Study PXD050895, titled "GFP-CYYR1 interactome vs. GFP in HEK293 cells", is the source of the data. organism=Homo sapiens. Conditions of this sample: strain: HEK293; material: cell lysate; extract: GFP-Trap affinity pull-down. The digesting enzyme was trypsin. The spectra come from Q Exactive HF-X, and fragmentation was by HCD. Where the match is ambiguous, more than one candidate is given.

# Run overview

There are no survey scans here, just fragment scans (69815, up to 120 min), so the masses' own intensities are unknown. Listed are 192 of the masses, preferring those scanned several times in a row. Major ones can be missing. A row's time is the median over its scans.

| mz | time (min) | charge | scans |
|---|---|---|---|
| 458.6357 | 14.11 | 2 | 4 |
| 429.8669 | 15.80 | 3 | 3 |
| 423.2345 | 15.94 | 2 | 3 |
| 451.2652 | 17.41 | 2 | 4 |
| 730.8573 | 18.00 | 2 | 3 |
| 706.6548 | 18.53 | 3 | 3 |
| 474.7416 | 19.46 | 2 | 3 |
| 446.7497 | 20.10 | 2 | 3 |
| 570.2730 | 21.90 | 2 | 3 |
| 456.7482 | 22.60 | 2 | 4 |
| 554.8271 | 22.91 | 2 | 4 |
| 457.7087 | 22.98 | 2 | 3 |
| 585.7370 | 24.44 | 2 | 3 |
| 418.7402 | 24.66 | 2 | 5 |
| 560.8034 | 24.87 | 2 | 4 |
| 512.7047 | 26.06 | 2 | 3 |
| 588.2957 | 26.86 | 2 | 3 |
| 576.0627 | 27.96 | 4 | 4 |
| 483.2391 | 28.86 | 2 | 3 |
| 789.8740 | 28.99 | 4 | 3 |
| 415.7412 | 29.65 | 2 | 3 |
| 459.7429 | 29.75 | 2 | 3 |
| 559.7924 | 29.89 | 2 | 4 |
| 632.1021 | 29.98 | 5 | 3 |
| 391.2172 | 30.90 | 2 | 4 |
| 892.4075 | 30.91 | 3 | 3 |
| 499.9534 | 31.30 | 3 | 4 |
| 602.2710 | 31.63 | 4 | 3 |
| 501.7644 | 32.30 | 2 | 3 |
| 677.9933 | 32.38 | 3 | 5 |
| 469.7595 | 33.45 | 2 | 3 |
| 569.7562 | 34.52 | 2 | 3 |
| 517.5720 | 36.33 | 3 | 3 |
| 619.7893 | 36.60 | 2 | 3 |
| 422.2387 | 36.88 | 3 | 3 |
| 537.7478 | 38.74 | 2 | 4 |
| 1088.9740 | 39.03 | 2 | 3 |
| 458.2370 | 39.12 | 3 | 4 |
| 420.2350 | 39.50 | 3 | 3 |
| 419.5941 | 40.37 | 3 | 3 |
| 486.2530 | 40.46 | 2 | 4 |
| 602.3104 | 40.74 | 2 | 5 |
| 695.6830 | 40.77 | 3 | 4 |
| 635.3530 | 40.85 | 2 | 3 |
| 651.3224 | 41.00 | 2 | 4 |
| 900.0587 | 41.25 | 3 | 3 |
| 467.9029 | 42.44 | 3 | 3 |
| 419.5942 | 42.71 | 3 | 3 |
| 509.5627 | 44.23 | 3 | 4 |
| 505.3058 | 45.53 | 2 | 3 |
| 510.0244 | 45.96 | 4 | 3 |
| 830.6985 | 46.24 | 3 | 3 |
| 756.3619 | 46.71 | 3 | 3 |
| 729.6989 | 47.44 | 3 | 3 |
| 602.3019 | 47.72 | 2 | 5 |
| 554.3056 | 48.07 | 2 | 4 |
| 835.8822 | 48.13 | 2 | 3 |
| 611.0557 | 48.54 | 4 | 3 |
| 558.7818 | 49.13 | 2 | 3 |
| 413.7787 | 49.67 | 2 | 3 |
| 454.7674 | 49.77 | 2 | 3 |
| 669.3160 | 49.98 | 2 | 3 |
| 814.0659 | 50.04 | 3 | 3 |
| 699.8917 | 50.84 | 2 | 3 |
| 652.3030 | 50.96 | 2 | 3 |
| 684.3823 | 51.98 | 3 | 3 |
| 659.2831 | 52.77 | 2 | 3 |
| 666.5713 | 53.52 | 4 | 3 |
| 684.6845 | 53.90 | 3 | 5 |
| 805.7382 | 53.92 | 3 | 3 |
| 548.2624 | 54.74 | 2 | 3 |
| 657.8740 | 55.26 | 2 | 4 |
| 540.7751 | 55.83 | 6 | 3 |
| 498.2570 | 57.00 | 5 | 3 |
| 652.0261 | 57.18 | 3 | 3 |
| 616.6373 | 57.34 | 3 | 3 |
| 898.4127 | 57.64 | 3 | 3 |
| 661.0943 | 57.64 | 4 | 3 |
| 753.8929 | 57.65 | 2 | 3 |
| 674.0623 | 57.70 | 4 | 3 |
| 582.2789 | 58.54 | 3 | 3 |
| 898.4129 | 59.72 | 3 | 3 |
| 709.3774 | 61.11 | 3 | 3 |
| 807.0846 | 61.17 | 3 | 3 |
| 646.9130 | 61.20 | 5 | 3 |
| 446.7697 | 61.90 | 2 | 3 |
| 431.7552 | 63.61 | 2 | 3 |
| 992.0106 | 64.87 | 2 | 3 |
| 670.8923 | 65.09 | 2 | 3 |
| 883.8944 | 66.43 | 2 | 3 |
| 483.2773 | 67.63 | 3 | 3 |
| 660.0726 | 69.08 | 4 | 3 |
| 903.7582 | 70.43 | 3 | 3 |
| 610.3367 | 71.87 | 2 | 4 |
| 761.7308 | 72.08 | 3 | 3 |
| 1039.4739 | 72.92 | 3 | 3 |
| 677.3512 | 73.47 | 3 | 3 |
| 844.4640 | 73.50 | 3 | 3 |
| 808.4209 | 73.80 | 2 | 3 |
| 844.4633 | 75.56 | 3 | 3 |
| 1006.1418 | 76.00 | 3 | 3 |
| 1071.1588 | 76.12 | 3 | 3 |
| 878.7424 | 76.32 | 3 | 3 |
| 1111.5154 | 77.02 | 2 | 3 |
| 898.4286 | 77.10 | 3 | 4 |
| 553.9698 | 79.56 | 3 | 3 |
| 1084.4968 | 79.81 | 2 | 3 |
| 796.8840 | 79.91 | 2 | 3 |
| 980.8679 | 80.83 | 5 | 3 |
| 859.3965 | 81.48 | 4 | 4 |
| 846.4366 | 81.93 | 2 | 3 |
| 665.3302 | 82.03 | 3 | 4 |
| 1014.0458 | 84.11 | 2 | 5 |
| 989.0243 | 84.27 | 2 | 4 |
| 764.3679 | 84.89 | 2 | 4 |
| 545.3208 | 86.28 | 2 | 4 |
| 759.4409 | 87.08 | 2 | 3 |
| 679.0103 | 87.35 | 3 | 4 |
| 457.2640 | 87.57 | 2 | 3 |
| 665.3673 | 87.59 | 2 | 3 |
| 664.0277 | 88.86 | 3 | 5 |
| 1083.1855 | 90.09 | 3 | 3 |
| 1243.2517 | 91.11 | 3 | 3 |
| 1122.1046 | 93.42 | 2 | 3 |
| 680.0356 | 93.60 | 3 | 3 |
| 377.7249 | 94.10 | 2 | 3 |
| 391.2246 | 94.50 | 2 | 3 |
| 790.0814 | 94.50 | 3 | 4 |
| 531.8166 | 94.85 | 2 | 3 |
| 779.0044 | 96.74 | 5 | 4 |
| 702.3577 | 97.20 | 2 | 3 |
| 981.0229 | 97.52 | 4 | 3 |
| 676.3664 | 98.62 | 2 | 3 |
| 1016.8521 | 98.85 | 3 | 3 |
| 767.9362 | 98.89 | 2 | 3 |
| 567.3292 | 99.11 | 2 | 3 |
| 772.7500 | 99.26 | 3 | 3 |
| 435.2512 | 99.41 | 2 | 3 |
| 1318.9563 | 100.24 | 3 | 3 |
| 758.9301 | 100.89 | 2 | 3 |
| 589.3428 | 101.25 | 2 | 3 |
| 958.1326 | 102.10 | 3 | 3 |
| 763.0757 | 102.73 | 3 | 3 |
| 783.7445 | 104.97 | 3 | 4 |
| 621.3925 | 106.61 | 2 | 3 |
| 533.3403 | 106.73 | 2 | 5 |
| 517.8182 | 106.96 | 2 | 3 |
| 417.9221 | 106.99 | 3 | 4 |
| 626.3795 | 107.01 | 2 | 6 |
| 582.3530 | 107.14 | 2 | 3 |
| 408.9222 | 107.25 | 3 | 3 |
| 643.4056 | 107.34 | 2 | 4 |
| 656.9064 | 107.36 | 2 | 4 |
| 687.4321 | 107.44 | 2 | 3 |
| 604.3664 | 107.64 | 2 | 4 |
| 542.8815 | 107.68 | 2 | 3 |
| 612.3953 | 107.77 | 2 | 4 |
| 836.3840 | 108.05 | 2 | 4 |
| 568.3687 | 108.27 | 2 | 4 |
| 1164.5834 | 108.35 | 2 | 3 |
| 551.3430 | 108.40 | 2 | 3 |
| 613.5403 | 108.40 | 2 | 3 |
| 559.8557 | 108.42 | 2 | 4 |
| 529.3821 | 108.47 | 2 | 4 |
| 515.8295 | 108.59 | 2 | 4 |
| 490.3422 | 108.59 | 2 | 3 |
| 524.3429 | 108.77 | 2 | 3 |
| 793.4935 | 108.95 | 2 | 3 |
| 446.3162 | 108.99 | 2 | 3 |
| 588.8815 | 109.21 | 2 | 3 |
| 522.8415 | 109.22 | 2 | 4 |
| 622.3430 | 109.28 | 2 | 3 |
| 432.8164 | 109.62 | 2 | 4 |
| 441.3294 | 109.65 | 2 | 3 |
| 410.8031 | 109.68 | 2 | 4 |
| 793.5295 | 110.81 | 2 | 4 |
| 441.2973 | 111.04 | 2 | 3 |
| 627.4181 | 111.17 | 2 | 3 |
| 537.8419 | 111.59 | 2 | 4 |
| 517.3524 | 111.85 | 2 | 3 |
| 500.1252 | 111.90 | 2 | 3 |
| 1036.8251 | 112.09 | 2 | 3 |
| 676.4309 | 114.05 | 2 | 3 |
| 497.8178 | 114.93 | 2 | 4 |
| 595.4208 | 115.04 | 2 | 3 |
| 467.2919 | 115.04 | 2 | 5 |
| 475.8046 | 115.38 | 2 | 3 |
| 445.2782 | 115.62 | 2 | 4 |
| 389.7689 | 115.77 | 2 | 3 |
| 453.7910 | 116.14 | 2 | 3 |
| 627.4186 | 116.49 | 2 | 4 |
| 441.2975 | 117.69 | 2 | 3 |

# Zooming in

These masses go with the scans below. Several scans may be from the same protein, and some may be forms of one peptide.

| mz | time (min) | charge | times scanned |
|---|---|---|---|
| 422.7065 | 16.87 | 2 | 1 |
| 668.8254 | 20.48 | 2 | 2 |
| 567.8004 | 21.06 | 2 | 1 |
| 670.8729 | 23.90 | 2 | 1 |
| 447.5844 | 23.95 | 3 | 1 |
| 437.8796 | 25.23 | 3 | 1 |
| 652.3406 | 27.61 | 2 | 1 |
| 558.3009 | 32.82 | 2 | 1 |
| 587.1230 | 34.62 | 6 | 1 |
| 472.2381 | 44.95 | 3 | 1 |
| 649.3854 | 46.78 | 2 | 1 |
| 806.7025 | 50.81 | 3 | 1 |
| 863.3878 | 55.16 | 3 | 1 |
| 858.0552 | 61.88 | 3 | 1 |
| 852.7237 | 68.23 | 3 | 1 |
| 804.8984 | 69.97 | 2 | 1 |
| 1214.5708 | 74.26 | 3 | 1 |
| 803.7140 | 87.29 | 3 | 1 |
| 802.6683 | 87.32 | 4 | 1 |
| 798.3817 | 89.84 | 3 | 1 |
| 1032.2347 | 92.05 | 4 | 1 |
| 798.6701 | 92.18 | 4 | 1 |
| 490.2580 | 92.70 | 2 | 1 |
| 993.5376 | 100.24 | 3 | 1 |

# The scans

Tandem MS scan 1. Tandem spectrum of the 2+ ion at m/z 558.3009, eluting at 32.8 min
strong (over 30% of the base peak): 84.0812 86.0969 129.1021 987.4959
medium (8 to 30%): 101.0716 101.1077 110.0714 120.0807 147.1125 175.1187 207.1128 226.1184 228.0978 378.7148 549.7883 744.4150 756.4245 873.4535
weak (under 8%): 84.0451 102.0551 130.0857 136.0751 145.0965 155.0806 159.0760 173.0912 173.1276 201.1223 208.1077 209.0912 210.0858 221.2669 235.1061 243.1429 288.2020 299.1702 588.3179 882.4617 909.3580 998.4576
Labelled peaks: 84.0451 immonium E-H2O, 84.0812 immonium K-NH3, 86.0969 immonium L/I, 101.1077 a1+, 102.0551 immonium E, 175.1187 y1+, 226.1184 b2-NH3+, 243.1429 b2+, 288.2020 y2+, 549.7883 precursor-NH3++, 588.3179 y4+, 744.4150 y6+, 873.4535 y7+, 987.4959 y8+
Proposed peptides:
1. KNEGVNWLR - 0.99
From: Charged multivesicular body protein 1a (CHMP1A, Q9HD42)

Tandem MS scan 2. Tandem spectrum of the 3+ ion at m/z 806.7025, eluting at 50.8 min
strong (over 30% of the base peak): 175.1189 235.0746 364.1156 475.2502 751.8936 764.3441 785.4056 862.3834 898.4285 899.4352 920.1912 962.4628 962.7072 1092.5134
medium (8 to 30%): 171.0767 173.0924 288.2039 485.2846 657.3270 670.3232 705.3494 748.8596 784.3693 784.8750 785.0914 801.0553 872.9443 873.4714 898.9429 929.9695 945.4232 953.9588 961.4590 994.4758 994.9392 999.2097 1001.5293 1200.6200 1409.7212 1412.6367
Labelled peaks: 171.0767 b2-CH4SO+, 235.0746 b2+, 364.1156 b3+, 475.2502 y5+, 705.3494 y15++, 748.8596 y16++, 862.3834 y10+, 898.4285 y19++, 953.9588 y20-NH3++, 961.4590 y11+, 962.4628 y20++, 1092.5134 y22++, 1409.7212 y15+
Proposed peptides:
1. SM(+15.99)EMQDLASPHTLVGGGDTPGSSK - 0.90
From: Protein phosphatase EYA4 (EYA4, O95677)

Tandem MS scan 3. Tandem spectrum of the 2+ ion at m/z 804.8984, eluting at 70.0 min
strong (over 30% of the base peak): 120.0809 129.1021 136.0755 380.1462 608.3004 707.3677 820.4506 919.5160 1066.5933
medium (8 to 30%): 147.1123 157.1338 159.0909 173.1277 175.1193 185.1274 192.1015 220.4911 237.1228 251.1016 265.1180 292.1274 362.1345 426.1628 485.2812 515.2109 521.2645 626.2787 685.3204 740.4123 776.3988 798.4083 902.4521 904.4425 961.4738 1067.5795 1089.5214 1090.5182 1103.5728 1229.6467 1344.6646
Labelled peaks: 120.0809 immonium F, 136.0755 immonium Y, 175.1193 y1+, 237.1228 a2+, 265.1180 b2+, 362.1345 b3-H2O+, 380.1462 b3+, 426.1628 int DYF, 521.2645 y5+, 608.3004 y6+, 707.3677 y7+, 820.4506 y8+, 919.5160 y9+, 1066.5933 y10+, 1229.6467 y11+, 1344.6646 y12+
Proposed peptides:
1. YTDYFVIVSGTSTR - 0.99
From: Mitochondrial assembly of ribosomal large subunit protein 1 (MALSU1, Q96EH3)

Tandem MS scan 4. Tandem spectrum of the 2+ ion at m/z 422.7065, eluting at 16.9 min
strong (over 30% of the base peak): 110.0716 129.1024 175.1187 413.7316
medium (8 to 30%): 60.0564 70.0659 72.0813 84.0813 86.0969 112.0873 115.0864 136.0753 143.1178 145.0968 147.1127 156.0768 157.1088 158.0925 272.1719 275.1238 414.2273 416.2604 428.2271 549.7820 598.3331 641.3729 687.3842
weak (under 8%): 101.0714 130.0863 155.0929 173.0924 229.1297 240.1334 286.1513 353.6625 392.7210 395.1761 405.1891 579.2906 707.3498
Labelled peaks: 101.0714 immonium Q, 110.0716 immonium H, 112.0873 immonium R-NH3, 157.1088 y1-H2O+, 158.0925 y1-NH3+, 175.1187 y1+, 286.1513 y3-NH3+, 579.2906 y5+, 707.3498 y6+
Proposed peptides:
1. HQEFAGR - 0.60
2. AHGEFQR - 0.35
From: Integrator complex subunit 13 (INTS13, Q9NVM9), if the peptide is right

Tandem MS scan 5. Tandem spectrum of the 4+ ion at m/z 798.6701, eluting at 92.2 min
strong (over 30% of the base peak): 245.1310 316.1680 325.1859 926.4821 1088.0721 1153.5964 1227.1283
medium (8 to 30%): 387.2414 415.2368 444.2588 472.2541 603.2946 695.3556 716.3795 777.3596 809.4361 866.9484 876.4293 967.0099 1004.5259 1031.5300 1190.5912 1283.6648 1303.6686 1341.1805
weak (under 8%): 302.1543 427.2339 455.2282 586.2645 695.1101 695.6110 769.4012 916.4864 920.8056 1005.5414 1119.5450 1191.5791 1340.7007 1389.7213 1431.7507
Labelled peaks: 245.1310 b2+, 302.1543 int MAV, 316.1680 b3+, 325.1859 int PNL, 387.2414 a4+, 415.2368 b4+, 472.2541 int PNLF, 603.2946 int PNLFM, 716.3795 y12++, 769.4012 y20+++, 777.3596 y6+, 809.4361 y14++, 866.9484 y15++, 876.4293 y7+, 916.4864 y16++, 926.4821 y24+++, 967.0099 y17++, 1004.5259 y8+, 1031.5300 y18++, 1088.0721 y19++, 1119.5450 y9+, 1153.5964 y20++, 1190.5912 y10+, 1227.1283 y21++, 1283.6648 y22++, 1303.6686 y11+, 1340.7007 y23++, 1431.7507 y12+
Proposed peptides:
1. LMAVPNLFMLETVDSVKLADKVNSSWQR - 0.99
From: Pyridoxal phosphate homeostasis protein (PLPBP, O94903)

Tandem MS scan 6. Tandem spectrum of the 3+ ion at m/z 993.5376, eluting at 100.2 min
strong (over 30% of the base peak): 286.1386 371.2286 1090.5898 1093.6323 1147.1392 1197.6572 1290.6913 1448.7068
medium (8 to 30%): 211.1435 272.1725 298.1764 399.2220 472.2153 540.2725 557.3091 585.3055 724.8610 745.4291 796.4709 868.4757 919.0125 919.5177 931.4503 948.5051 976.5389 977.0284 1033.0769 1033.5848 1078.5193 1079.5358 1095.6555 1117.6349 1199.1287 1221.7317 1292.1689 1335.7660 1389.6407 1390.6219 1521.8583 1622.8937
Labelled peaks: 211.1435 int PL, 272.1725 y2+, 286.1386 b3+, 298.1764 int PSL, 371.2286 a4+, 399.2220 b4+, 557.3091 a5+, 585.3055 b5+, 796.4709 y8+, 919.0125 y17++, 919.5177 y17++ iso1, 976.5389 y18++, 1033.0769 y19++, 1033.5848 y19++ iso1, 1090.5898 y20++, 1093.6323 y11+, 1147.1392 y21++, 1197.6572 y22++, 1221.7317 y12+, 1290.6913 y23++, 1335.7660 y13+, 1521.8583 y14+, 1622.8937 y15+
Proposed peptides:
1. LGDLWTLDIDTLTWNKPSLSGVAPLPR - 0.99
From: Host cell factor 1 (HCFC1, P51610)

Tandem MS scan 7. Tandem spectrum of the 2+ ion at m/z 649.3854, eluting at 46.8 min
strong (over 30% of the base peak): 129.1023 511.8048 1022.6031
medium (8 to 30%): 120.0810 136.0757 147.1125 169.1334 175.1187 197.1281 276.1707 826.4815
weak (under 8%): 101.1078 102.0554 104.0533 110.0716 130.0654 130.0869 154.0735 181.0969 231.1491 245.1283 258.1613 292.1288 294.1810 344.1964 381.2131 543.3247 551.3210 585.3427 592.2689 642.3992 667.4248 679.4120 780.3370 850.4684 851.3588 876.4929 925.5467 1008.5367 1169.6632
Labelled peaks: 101.1078 a1+, 120.0810 immonium F, 129.1023 y1-H2O+, 130.0869 y1-NH3+, 147.1125 y1+, 169.1334 int PV-CO, 197.1281 int PV, 245.1283 int FP, 258.1613 b2-H2O+, 276.1707 b2+, 294.1810 y2+, 344.1964 int FPV, 381.2131 y3+, 511.8048 y9++, 543.3247 int PVFKA, 551.3210 y5+, 585.3427 y10++, 642.3992 int PVFKAV, 679.4120 y6+, 826.4815 y7+, 925.5467 y8+, 1022.6031 y9+, 1169.6632 y10+
Proposed peptides:
1. KFPVFKAVSFK - 0.99
From: Cystatin-B (CSTB, P04080)

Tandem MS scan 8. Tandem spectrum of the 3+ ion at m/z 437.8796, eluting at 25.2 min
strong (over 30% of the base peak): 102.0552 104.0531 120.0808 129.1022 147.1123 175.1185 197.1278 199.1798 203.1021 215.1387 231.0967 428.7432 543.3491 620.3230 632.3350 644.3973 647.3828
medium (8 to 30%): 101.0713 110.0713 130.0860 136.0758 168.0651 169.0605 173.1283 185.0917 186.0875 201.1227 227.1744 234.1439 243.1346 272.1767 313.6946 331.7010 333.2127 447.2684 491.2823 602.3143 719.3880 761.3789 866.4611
Labelled peaks: 101.0713 immonium Q, 102.0552 immonium E, 104.0531 immonium M, 120.0808 immonium F, 129.1022 y1-H2O+, 130.0860 y1-NH3+, 147.1123 y1+, 491.2823 y4+, 602.3143 y5-H2O+, 620.3230 y5+, 719.3880 y6+, 866.4611 y7+
Proposed peptides:
1. MGQEFVESKEK - 0.99
From: Actin-binding protein WASF2 (WASF2, Q9Y6W5)

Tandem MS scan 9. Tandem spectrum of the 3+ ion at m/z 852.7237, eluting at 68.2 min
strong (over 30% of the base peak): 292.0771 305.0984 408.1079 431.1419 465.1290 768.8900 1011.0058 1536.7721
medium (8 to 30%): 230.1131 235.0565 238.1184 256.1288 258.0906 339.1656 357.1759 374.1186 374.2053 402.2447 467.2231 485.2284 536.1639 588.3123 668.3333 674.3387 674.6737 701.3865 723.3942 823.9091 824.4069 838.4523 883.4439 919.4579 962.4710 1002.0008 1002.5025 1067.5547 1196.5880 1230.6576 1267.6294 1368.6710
Labelled peaks: 230.1131 int TQ, 235.0565 int MC, 238.1184 int APS-H2O, 256.1288 int APS, 292.0771 int MCG, 305.0984 b2+, 357.1759 int PSAT, 402.2447 y3+, 408.1079 b3+, 465.1290 b4+, 536.1639 b5+, 588.3123 y5+, 701.3865 y6+, 768.8900 y14++, 823.9091 y15-H2O++, 824.4069 y15-NH3++, 838.4523 y7+, 883.4439 y16++, 962.4710 y18++, 1002.0008 y19-H2O++, 1002.5025 y19-NH3++, 1011.0058 y19++, 1067.5547 y9+, 1196.5880 y10+, 1267.6294 y11+, 1368.6710 y12+, 1536.7721 y14+
Proposed peptides:
1. (+42.01)-MMCGAPSATQPATAETQHIADQVR - 0.99
From: Cystatin-B (CSTB, P04080)

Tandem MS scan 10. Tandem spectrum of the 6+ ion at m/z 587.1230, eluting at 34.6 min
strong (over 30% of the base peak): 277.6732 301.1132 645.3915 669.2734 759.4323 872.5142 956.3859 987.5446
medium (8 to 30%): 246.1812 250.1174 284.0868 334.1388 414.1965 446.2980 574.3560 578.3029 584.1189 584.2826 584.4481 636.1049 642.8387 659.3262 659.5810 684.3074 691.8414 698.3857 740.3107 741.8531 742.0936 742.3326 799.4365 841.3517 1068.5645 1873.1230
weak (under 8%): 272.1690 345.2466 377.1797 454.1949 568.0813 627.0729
Labelled peaks: 272.1690 y2+, 277.6732 y5++, 334.1388 b5-NH3++, 584.1189 precursor-H2O^6, 584.2826 precursor-NH3^6, 584.4481 precursor-NH3^6 iso1, 684.3074 b5+
Proposed peptides:
1. WRPEDAEEAEHRGAERRPESFTTPEGPKPR - 0.60
From: Histone RNA hairpin-binding protein (SLBP, Q14493), if the peptide is right
Probably mixed in: NADLNAQTVVK, 2+, precursor 586.82. Ions: 246.1812 y2+, 301.1132 b3+, 345.2466 y3+, 414.1965 b4+, 446.2980 y4+, 574.3560 y5+, 645.3915 y6+, 759.4323 y7+, 872.5142 y8+, 987.5446 y9+

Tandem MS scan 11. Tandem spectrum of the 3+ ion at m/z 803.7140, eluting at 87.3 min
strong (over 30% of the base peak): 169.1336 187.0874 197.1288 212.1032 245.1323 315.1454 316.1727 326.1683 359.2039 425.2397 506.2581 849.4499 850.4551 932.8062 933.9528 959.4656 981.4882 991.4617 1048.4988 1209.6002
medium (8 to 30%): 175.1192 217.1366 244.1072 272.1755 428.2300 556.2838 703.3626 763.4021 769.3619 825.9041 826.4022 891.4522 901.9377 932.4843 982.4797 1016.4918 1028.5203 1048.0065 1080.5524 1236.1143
Labelled peaks: 175.1192 y1+, 315.1454 b3+, 359.2039 y3+, 428.2300 b4+, 506.2581 y8-NH3++, 556.2838 y9-H2O++, 763.4021 y6+, 769.3619 y12++, 825.9041 y13++, 826.4022 y13++ iso1, 891.4522 y7+, 933.9528 y15++, 991.4617 y16++, 1028.5203 y8+, 1048.0065 y17++, 1048.4988 y17++ iso1
Proposed peptides:
1. AGWLDSELNM(+15.99)FTHQYLQPSR - 0.99
From: Mitofusin-2 (MFN2, O95140)

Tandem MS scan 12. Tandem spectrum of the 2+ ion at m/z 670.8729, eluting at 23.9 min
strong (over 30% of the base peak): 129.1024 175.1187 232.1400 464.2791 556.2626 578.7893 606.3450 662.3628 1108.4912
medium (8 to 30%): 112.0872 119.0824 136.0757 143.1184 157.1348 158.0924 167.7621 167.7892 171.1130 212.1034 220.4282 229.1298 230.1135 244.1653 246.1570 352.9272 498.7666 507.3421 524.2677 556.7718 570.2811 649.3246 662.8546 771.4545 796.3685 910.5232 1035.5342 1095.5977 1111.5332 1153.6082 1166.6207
Labelled peaks: 112.0872 immonium R-NH3, 143.1184 a2+, 158.0924 y1-NH3+, 171.1130 b2+, 175.1187 y1+, 229.1298 y2-NH3+, 246.1570 y2+, 464.2791 y8++, 498.7666 b9++, 662.3628 precursor-NH3++, 771.4545 y7+, 910.5232 y8-NH3+, 1095.5977 b10+, 1153.6082 y10-NH3+, 1166.6207 b11+
Proposed peptides:
1. AVNERVQQAVAR - 0.99
From: Pyridoxal phosphate homeostasis protein (PLPBP, O94903)

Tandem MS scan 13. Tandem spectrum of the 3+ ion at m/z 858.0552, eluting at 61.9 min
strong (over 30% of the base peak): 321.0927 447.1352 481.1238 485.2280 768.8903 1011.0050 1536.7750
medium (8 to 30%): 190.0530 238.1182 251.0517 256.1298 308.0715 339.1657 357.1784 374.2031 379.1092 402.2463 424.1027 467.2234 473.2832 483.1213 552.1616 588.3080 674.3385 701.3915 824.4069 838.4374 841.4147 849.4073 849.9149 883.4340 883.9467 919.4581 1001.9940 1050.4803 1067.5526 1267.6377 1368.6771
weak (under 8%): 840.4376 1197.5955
Against scan 9, this peptide measures about 15.99 Da heavier. The peaks in common include that scan's y6+, y9+, y11+, y12+, y14+, y14++, y16++ and y19++. Shifted by that mass: scan 9's b2+ to 321.0927, b3+ to 424.1027, b4+ to 481.1238, b5+ to 552.1616.
Labelled peaks: 190.0530 b1+, 238.1182 int APS-H2O, 256.1298 int APS, 321.0927 b2+, 357.1784 int PSAT, 402.2463 y3+, 424.1027 b3+, 481.1238 b4+, 552.1616 b5+, 588.3080 y5+, 701.3915 y6+, 768.8903 y14++, 824.4069 y15-NH3++, 883.4340 y16++, 1001.9940 y19-H2O++, 1011.0050 y19++, 1067.5526 y9+, 1267.6377 y11+, 1368.6771 y12+, 1536.7750 y14+
Proposed peptides:
1. (+42.01)-M(+15.99)MCGAPSATQPATAETQHIADQVR - 0.90
2. (+42.01)-MM(+15.99)CGAPSATQPATAETQHIADQVR - 0.10
From: Cystatin-B (CSTB, P04080)

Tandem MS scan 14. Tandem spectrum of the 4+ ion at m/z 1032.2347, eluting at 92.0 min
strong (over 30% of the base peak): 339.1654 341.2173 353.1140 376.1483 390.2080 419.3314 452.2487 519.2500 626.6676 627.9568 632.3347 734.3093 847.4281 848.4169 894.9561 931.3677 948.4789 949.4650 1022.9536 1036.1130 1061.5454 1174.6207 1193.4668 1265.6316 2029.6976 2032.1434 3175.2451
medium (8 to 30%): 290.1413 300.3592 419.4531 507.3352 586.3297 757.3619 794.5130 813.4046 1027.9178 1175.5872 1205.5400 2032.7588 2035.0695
Labelled peaks: 341.2173 b3+, 390.2080 y3+, 519.2500 y4+, 632.3347 y5+, 847.4281 y7+, 948.4789 y8+, 1027.9178 b18++, 1061.5454 y9+, 1174.6207 y10+, 1205.5400 b21++
Proposed peptides:
1. IVQYECEGDTCQEEKIDALQ(+0.98)LEYSYLLTSQLESQR - 0.45
2. IVQYECEGDTCQEEKIDALQLEYSYLLTSQLESQR isolated at M+1 - 0.25
3. IVQYECEGDTCQ(+0.98)EEKIDALQLEYSYLLTSQLESQR - 0.20
From: BRCA1-associated protein (BRAP, Q7Z569)

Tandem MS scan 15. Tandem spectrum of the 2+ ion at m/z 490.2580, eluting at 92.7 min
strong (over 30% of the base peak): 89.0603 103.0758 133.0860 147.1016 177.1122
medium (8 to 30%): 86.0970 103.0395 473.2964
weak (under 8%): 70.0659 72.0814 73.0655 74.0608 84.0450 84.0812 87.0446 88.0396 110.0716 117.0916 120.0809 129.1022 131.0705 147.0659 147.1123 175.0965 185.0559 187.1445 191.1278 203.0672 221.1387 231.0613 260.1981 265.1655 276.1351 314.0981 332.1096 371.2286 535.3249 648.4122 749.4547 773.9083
Labelled peaks: 74.0608 immonium T, 84.0450 immonium Q-NH3, 84.0812 immonium K-NH3, 86.0970 immonium L/I, 88.0396 a1+, 120.0809 immonium F, 129.1022 y1-H2O+, 147.1123 y1+, 203.0672 a2+, 231.0613 b2+, 260.1981 y2+, 314.0981 b3-H2O+, 332.1096 b3+, 371.2286 y3-NH3+, 535.3249 y4+, 648.4122 y5+, 749.4547 y6+
Proposed peptides:
1. DDTLFQLK - 0.90
From: Charged multivesicular body protein 1a (CHMP1A, Q9HD42)

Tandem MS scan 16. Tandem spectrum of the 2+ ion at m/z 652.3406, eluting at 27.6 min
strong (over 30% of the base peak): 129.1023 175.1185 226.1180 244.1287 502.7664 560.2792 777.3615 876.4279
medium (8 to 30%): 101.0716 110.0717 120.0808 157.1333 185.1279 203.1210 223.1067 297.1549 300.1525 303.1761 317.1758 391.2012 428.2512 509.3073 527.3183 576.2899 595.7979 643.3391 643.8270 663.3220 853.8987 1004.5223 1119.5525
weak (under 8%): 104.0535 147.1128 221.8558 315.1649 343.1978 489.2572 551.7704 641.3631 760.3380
Against scan 5, this peptide measures about 1887.98 Da lighter. The peaks in common include scan 5's y6+, y7+, y8+ and y9+.
Labelled peaks: 101.0716 immonium Q, 157.1333 a2+, 175.1185 y1+, 185.1279 b2+, 244.1287 int DK, 300.1525 b3+, 303.1761 y2+, 315.1649 int ADK, 343.1978 int DKV, 428.2512 b4+, 489.2572 y3+, 502.7664 y8++, 509.3073 b5-H2O+, 527.3183 b5+, 551.7704 y9-NH3++, 560.2792 y9++, 576.2899 y4+, 595.7979 y10++, 641.3631 b6+, 643.3391 precursor-H2O++, 643.8270 precursor-NH3++, 663.3220 y5+, 760.3380 y6-NH3+, 777.3615 y6+, 876.4279 y7+, 1004.5223 y8+, 1119.5525 y9+
Proposed peptides:
1. LADKVNSSWQR - 0.99
From: Pyridoxal phosphate homeostasis protein (PLPBP, O94903)

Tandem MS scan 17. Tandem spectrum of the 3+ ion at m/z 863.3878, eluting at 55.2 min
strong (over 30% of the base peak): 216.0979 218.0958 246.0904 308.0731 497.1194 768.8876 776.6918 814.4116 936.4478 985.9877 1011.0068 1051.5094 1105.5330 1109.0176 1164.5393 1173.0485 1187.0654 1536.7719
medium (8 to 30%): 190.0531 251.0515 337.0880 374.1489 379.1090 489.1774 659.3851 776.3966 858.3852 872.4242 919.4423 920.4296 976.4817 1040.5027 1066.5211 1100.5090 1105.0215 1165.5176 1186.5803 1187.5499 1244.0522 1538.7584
Compared with scan 13, the neutral mass is about 16.00 Da heavier. The peaks in common include that scan's b1+, y14+, y14++ and y19++. Shifted by that mass: that scan's b2+ to 337.0880, b4+ to 497.1194.
Labelled peaks: 190.0531 b1+, 337.0880 b2+, 497.1194 b4+, 768.8876 y14++, 1011.0068 y19++, 1066.5211 y21-NH3++, 1536.7719 y14+
Proposed peptides:
1. (+42.01)-M(+15.99)M(+15.99)CGAPSATQPATAETQHIADQVR - 0.60
From: Cystatin-B (CSTB, P04080), if the peptide is right

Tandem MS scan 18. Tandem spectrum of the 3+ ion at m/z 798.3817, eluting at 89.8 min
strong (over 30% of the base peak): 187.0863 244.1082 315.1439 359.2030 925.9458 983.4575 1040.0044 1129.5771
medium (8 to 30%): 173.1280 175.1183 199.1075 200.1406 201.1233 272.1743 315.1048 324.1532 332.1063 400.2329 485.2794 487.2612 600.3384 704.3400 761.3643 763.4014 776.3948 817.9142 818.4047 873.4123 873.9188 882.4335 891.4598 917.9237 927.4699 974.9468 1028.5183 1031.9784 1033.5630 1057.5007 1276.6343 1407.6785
Compared with scan 11, the neutral mass is about 16.00 Da lighter. Shared peaks include that scan's b3+, y1+, y3+, y6+, y7+ and y8+. Moved by the same mass, divided by the ion's charge: scan 11's y12++ to 761.3643, y13++ to 817.9142, y15++ to 925.9458, y16++ to 983.4575, y17++ to 1040.0044.
Labelled peaks: 175.1183 y1+, 244.1082 int GW, 315.1439 b3+, 332.1063 int DSE, 359.2030 y3+, 487.2612 y4+, 600.3384 y5+, 704.3400 y11++, 761.3643 y12++, 763.4014 y6+, 817.9142 y13++, 873.4123 y14-H2O++, 873.9188 y14-NH3++, 882.4335 y14++, 891.4598 y7+, 925.9458 y15++, 974.9468 y16-NH3++, 983.4575 y16++, 1028.5183 y8+, 1040.0044 y17++, 1057.5007 b18-H2O++, 1129.5771 y9+, 1276.6343 y10+, 1407.6785 y11+
Proposed peptides:
1. AGWLDSELNMFTHQYLQPSR - 0.99
From: Mitofusin-2 (MFN2, O95140)

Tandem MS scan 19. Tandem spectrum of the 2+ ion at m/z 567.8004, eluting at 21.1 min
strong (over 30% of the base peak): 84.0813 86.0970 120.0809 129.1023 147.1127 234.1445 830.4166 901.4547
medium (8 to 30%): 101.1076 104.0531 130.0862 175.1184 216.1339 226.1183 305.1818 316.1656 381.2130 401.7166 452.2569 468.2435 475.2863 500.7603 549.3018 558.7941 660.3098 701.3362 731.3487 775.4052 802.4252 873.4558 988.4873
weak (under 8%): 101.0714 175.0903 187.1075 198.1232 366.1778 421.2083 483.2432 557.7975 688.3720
Labelled peaks: 84.0813 immonium K-NH3, 101.1076 immonium K, 104.0531 immonium M, 129.1023 y1-H2O+, 130.0862 y1-NH3+, 147.1127 y1+, 175.0903 a2+, 216.1339 y2-H2O+, 234.1445 y2+, 305.1818 y3+, 366.1778 b7++, 475.2863 y5+, 558.7941 precursor-H2O++, 660.3098 b6+, 731.3487 b7+, 802.4252 a8+, 830.4166 b8+, 873.4558 a9+, 901.4547 b9+, 988.4873 b10+
Proposed peptides:
1. MASRVDAVASK - 0.99
From: Charged multivesicular body protein 1a (CHMP1A, Q9HD42)

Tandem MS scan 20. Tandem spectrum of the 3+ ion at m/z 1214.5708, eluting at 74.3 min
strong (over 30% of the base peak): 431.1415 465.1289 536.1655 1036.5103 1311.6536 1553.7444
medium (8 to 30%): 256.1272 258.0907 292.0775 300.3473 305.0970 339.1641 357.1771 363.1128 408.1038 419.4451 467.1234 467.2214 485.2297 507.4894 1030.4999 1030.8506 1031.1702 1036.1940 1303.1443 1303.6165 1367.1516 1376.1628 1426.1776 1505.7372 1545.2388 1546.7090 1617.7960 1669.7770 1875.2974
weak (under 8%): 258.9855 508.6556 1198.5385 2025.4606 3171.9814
Against scan 9, the neutral mass is about 1085.54 Da heavier. The peaks in common include scan 9's b2+, b3+, b4+ and b5+. Moved by the same mass, divided by the ion's charge: that scan's y14++ to 1311.6536 (y23++ here), y19++ to 1553.7444 (y28++ here).
Labelled peaks: 256.1272 int APS, 292.0775 int MCG, 305.0970 b2+, 357.1771 int PSAT, 363.1128 int MCGA, 408.1038 b3+, 465.1289 b4+, 485.2297 int PSATQ, 536.1655 b5+, 1303.1443 y23-NH3++, 1311.6536 y23++, 1367.1516 y24-NH3++, 1545.2388 y28-NH3++, 1553.7444 y28++, 1617.7960 y30++
Proposed peptides:
1. (+42.01)-MMCGAPSATQPATAETQHIADQVRSQLEEKENK - 0.60
From: Cystatin-B (CSTB, P04080), if the peptide is right

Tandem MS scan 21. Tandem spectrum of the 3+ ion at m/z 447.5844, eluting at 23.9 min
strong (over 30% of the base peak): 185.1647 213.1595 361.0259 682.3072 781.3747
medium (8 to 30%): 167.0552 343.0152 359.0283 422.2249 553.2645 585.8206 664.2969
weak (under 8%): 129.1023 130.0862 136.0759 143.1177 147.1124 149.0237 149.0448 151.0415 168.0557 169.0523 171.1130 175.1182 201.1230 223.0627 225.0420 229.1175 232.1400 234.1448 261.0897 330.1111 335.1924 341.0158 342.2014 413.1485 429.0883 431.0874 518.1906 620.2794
Labelled peaks: 143.1177 a2+, 171.1130 b2+, 175.1182 y1+, 335.1924 b6++, 553.2645 b5-NH3+, 585.8206 y10++
Proposed peptides:
1. AVNERVQQAVAR - 0.90
From: Pyridoxal phosphate homeostasis protein (PLPBP, O94903)
Probably mixed in: IVEMSTSK, 2+, precursor 447.73. Ions: 147.1124 y1+, 213.1595 b2+, 234.1448 y2+, 342.2014 b3+, 422.2249 y4+, 682.3072 y6+, 781.3747 y7+

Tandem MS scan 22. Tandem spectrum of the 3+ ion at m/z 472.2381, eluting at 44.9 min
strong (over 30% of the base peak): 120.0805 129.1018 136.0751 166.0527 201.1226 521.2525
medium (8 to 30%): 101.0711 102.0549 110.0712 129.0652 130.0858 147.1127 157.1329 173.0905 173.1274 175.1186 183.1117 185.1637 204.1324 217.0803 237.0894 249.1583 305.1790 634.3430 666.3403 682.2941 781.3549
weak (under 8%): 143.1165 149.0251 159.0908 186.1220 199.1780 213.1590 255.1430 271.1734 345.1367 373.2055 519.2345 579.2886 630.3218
Labelled peaks: 102.0549 immonium E, 110.0712 immonium H, 129.1018 y1-H2O+, 130.0858 y1-NH3+, 147.1127 y1+, 186.1220 y2-H2O+, 201.1226 a2+, 204.1324 y2+, 305.1790 y3+, 521.2525 y5+, 579.2886 b5+, 634.3430 y6+, 682.2941 b6+, 781.3549 b7+
Proposed peptides:
1. DLNHVCVISETGK - 0.99
From: Hypoxanthine-guanine phosphoribosyltransferase (HPRT1, P00492)

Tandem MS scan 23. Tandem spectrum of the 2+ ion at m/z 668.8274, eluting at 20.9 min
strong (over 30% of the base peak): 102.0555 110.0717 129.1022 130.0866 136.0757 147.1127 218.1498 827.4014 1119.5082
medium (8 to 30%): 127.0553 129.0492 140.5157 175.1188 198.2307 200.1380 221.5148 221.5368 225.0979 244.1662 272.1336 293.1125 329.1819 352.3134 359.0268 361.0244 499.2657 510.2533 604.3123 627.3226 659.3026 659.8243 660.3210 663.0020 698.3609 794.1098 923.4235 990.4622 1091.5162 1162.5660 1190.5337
Labelled peaks: 102.0555 immonium E, 129.1022 y1-H2O+, 130.0866 y1-NH3+, 136.0757 immonium Y, 147.1127 y1+, 200.1380 y2-H2O+, 218.1498 y2+, 272.1336 b2+, 293.1125 int EY, 329.1819 y3-H2O+, 499.2657 b4+, 510.2533 y4+, 627.3226 b5+, 659.8243 precursor-H2O++, 660.3210 precursor-NH3++, 698.3609 b6+, 827.4014 b7+, 990.4622 b8+, 1091.5162 a9+, 1119.5082 b9+, 1190.5337 b10+
Proposed peptides:
1. RDQVQAEYEAK - 0.99
From: Sorting nexin-30 (SNX30, Q5VWJ9)

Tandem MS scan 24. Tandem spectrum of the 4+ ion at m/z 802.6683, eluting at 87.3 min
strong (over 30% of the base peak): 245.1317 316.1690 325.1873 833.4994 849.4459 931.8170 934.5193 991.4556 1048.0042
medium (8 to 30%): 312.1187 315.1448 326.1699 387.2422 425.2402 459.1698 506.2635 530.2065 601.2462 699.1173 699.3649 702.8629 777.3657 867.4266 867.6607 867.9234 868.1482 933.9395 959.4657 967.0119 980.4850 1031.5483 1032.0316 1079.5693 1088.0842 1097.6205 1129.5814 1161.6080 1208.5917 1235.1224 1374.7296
Against scan 5, the neutral mass is about 15.99 Da heavier. Shared peaks include that scan's b2+, b3+, y6+, y17++, y18++ and y19++. Shifted by that mass, divided by the ion's charge: scan 5's y20++ to 1161.6080, y21++ to 1235.1224, y24+++ to 931.8170.
Labelled peaks: 245.1317 b2+, 316.1690 b3+, 325.1873 int PNL, 777.3657 y6+, 931.8170 y24+++, 967.0119 y17++, 1031.5483 y18++, 1079.5693 y19-NH3++, 1088.0842 y19++, 1129.5814 b10-NH3+, 1161.6080 y20++, 1235.1224 y21++
Proposed peptides:
1. LMAVPNLFM(+15.99)LETVDSVKLADKVNSSWQR - 0.90
From: Pyridoxal phosphate homeostasis protein (PLPBP, O94903)

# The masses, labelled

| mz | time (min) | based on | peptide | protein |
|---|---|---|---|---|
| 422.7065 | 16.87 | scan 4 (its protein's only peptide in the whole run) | HQEFAGR (uncertain) | INTS13, if the peptide is right (rests on one peptide) |
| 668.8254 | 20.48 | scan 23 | RDQVQAEYEAK | SNX30 |
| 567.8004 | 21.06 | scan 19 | MASRVDAVASK | CHMP1A |
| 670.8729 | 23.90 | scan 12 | AVNERVQQAVAR | PLPBP |
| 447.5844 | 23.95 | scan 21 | AVNERVQQAVAR | PLPBP |
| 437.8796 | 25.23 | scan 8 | MGQEFVESKEK | WASF2 |
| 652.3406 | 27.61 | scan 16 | LADKVNSSWQR | PLPBP |
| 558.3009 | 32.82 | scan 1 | KNEGVNWLR | CHMP1A |
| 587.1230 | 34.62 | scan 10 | WRPEDAEEAEHRGAERRPESFTTPEGPKPR (uncertain) | SLBP, if the peptide is right |
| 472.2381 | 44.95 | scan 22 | DLNHVCVISETGK | HPRT1 |
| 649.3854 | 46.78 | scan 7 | KFPVFKAVSFK | CSTB |
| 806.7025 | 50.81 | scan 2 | SM(+15.99)EMQDLASPHTLVGGGDTPGSSK | EYA4 |
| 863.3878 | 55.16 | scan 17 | (+42.01)-M(+15.99)M(+15.99)CGAPSATQPATAETQHIADQVR (uncertain) | CSTB, if the peptide is right |
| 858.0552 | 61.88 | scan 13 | (+42.01)-M(+15.99)MCGAPSATQPATAETQHIADQVR (site uncertain) | CSTB |
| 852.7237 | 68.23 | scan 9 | (+42.01)-MMCGAPSATQPATAETQHIADQVR | CSTB |
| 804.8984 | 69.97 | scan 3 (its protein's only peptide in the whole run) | YTDYFVIVSGTSTR | MALSU1 (rests on one peptide) |
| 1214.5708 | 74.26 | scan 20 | (+42.01)-MMCGAPSATQPATAETQHIADQVRSQLEEKENK (uncertain) | CSTB, if the peptide is right |
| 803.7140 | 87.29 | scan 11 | AGWLDSELNM(+15.99)FTHQYLQPSR | MFN2 |
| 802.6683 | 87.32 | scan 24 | LMAVPNLFM(+15.99)LETVDSVKLADKVNSSWQR | PLPBP |
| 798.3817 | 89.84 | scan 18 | AGWLDSELNMFTHQYLQPSR | MFN2 |
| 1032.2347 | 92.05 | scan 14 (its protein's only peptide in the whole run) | IVQYECEGDTCQEEKIDALQ(+0.98)LEYSYLLTSQLESQR (uncertain) | BRAP (rests on one peptide) |
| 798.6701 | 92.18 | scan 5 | LMAVPNLFMLETVDSVKLADKVNSSWQR | PLPBP |
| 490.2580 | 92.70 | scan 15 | DDTLFQLK | CHMP1A |
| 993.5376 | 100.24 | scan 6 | LGDLWTLDIDTLTWNKPSLSGVAPLPR | HCFC1 |

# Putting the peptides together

- Scans 1, 15 and 19: 3 peptides of Charged multivesicular body protein 1a (CHMP1A, Q9HD42). These scans cover residues 2-9 and 56-75 of its 196 residues.
- Scans 5, 12, 16, 21 and 24: 3 peptides of Pyridoxal phosphate homeostasis protein (PLPBP, O94903). These scans cover residues 19-30 and 105-132 of its 275 residues.
- Scans 7, 9 and 13: 2 peptides of Cystatin-B (CSTB, P04080). These scans cover residues 1-24 and 34-44 of its 98 residues. Scans 17 and 20 may belong here too.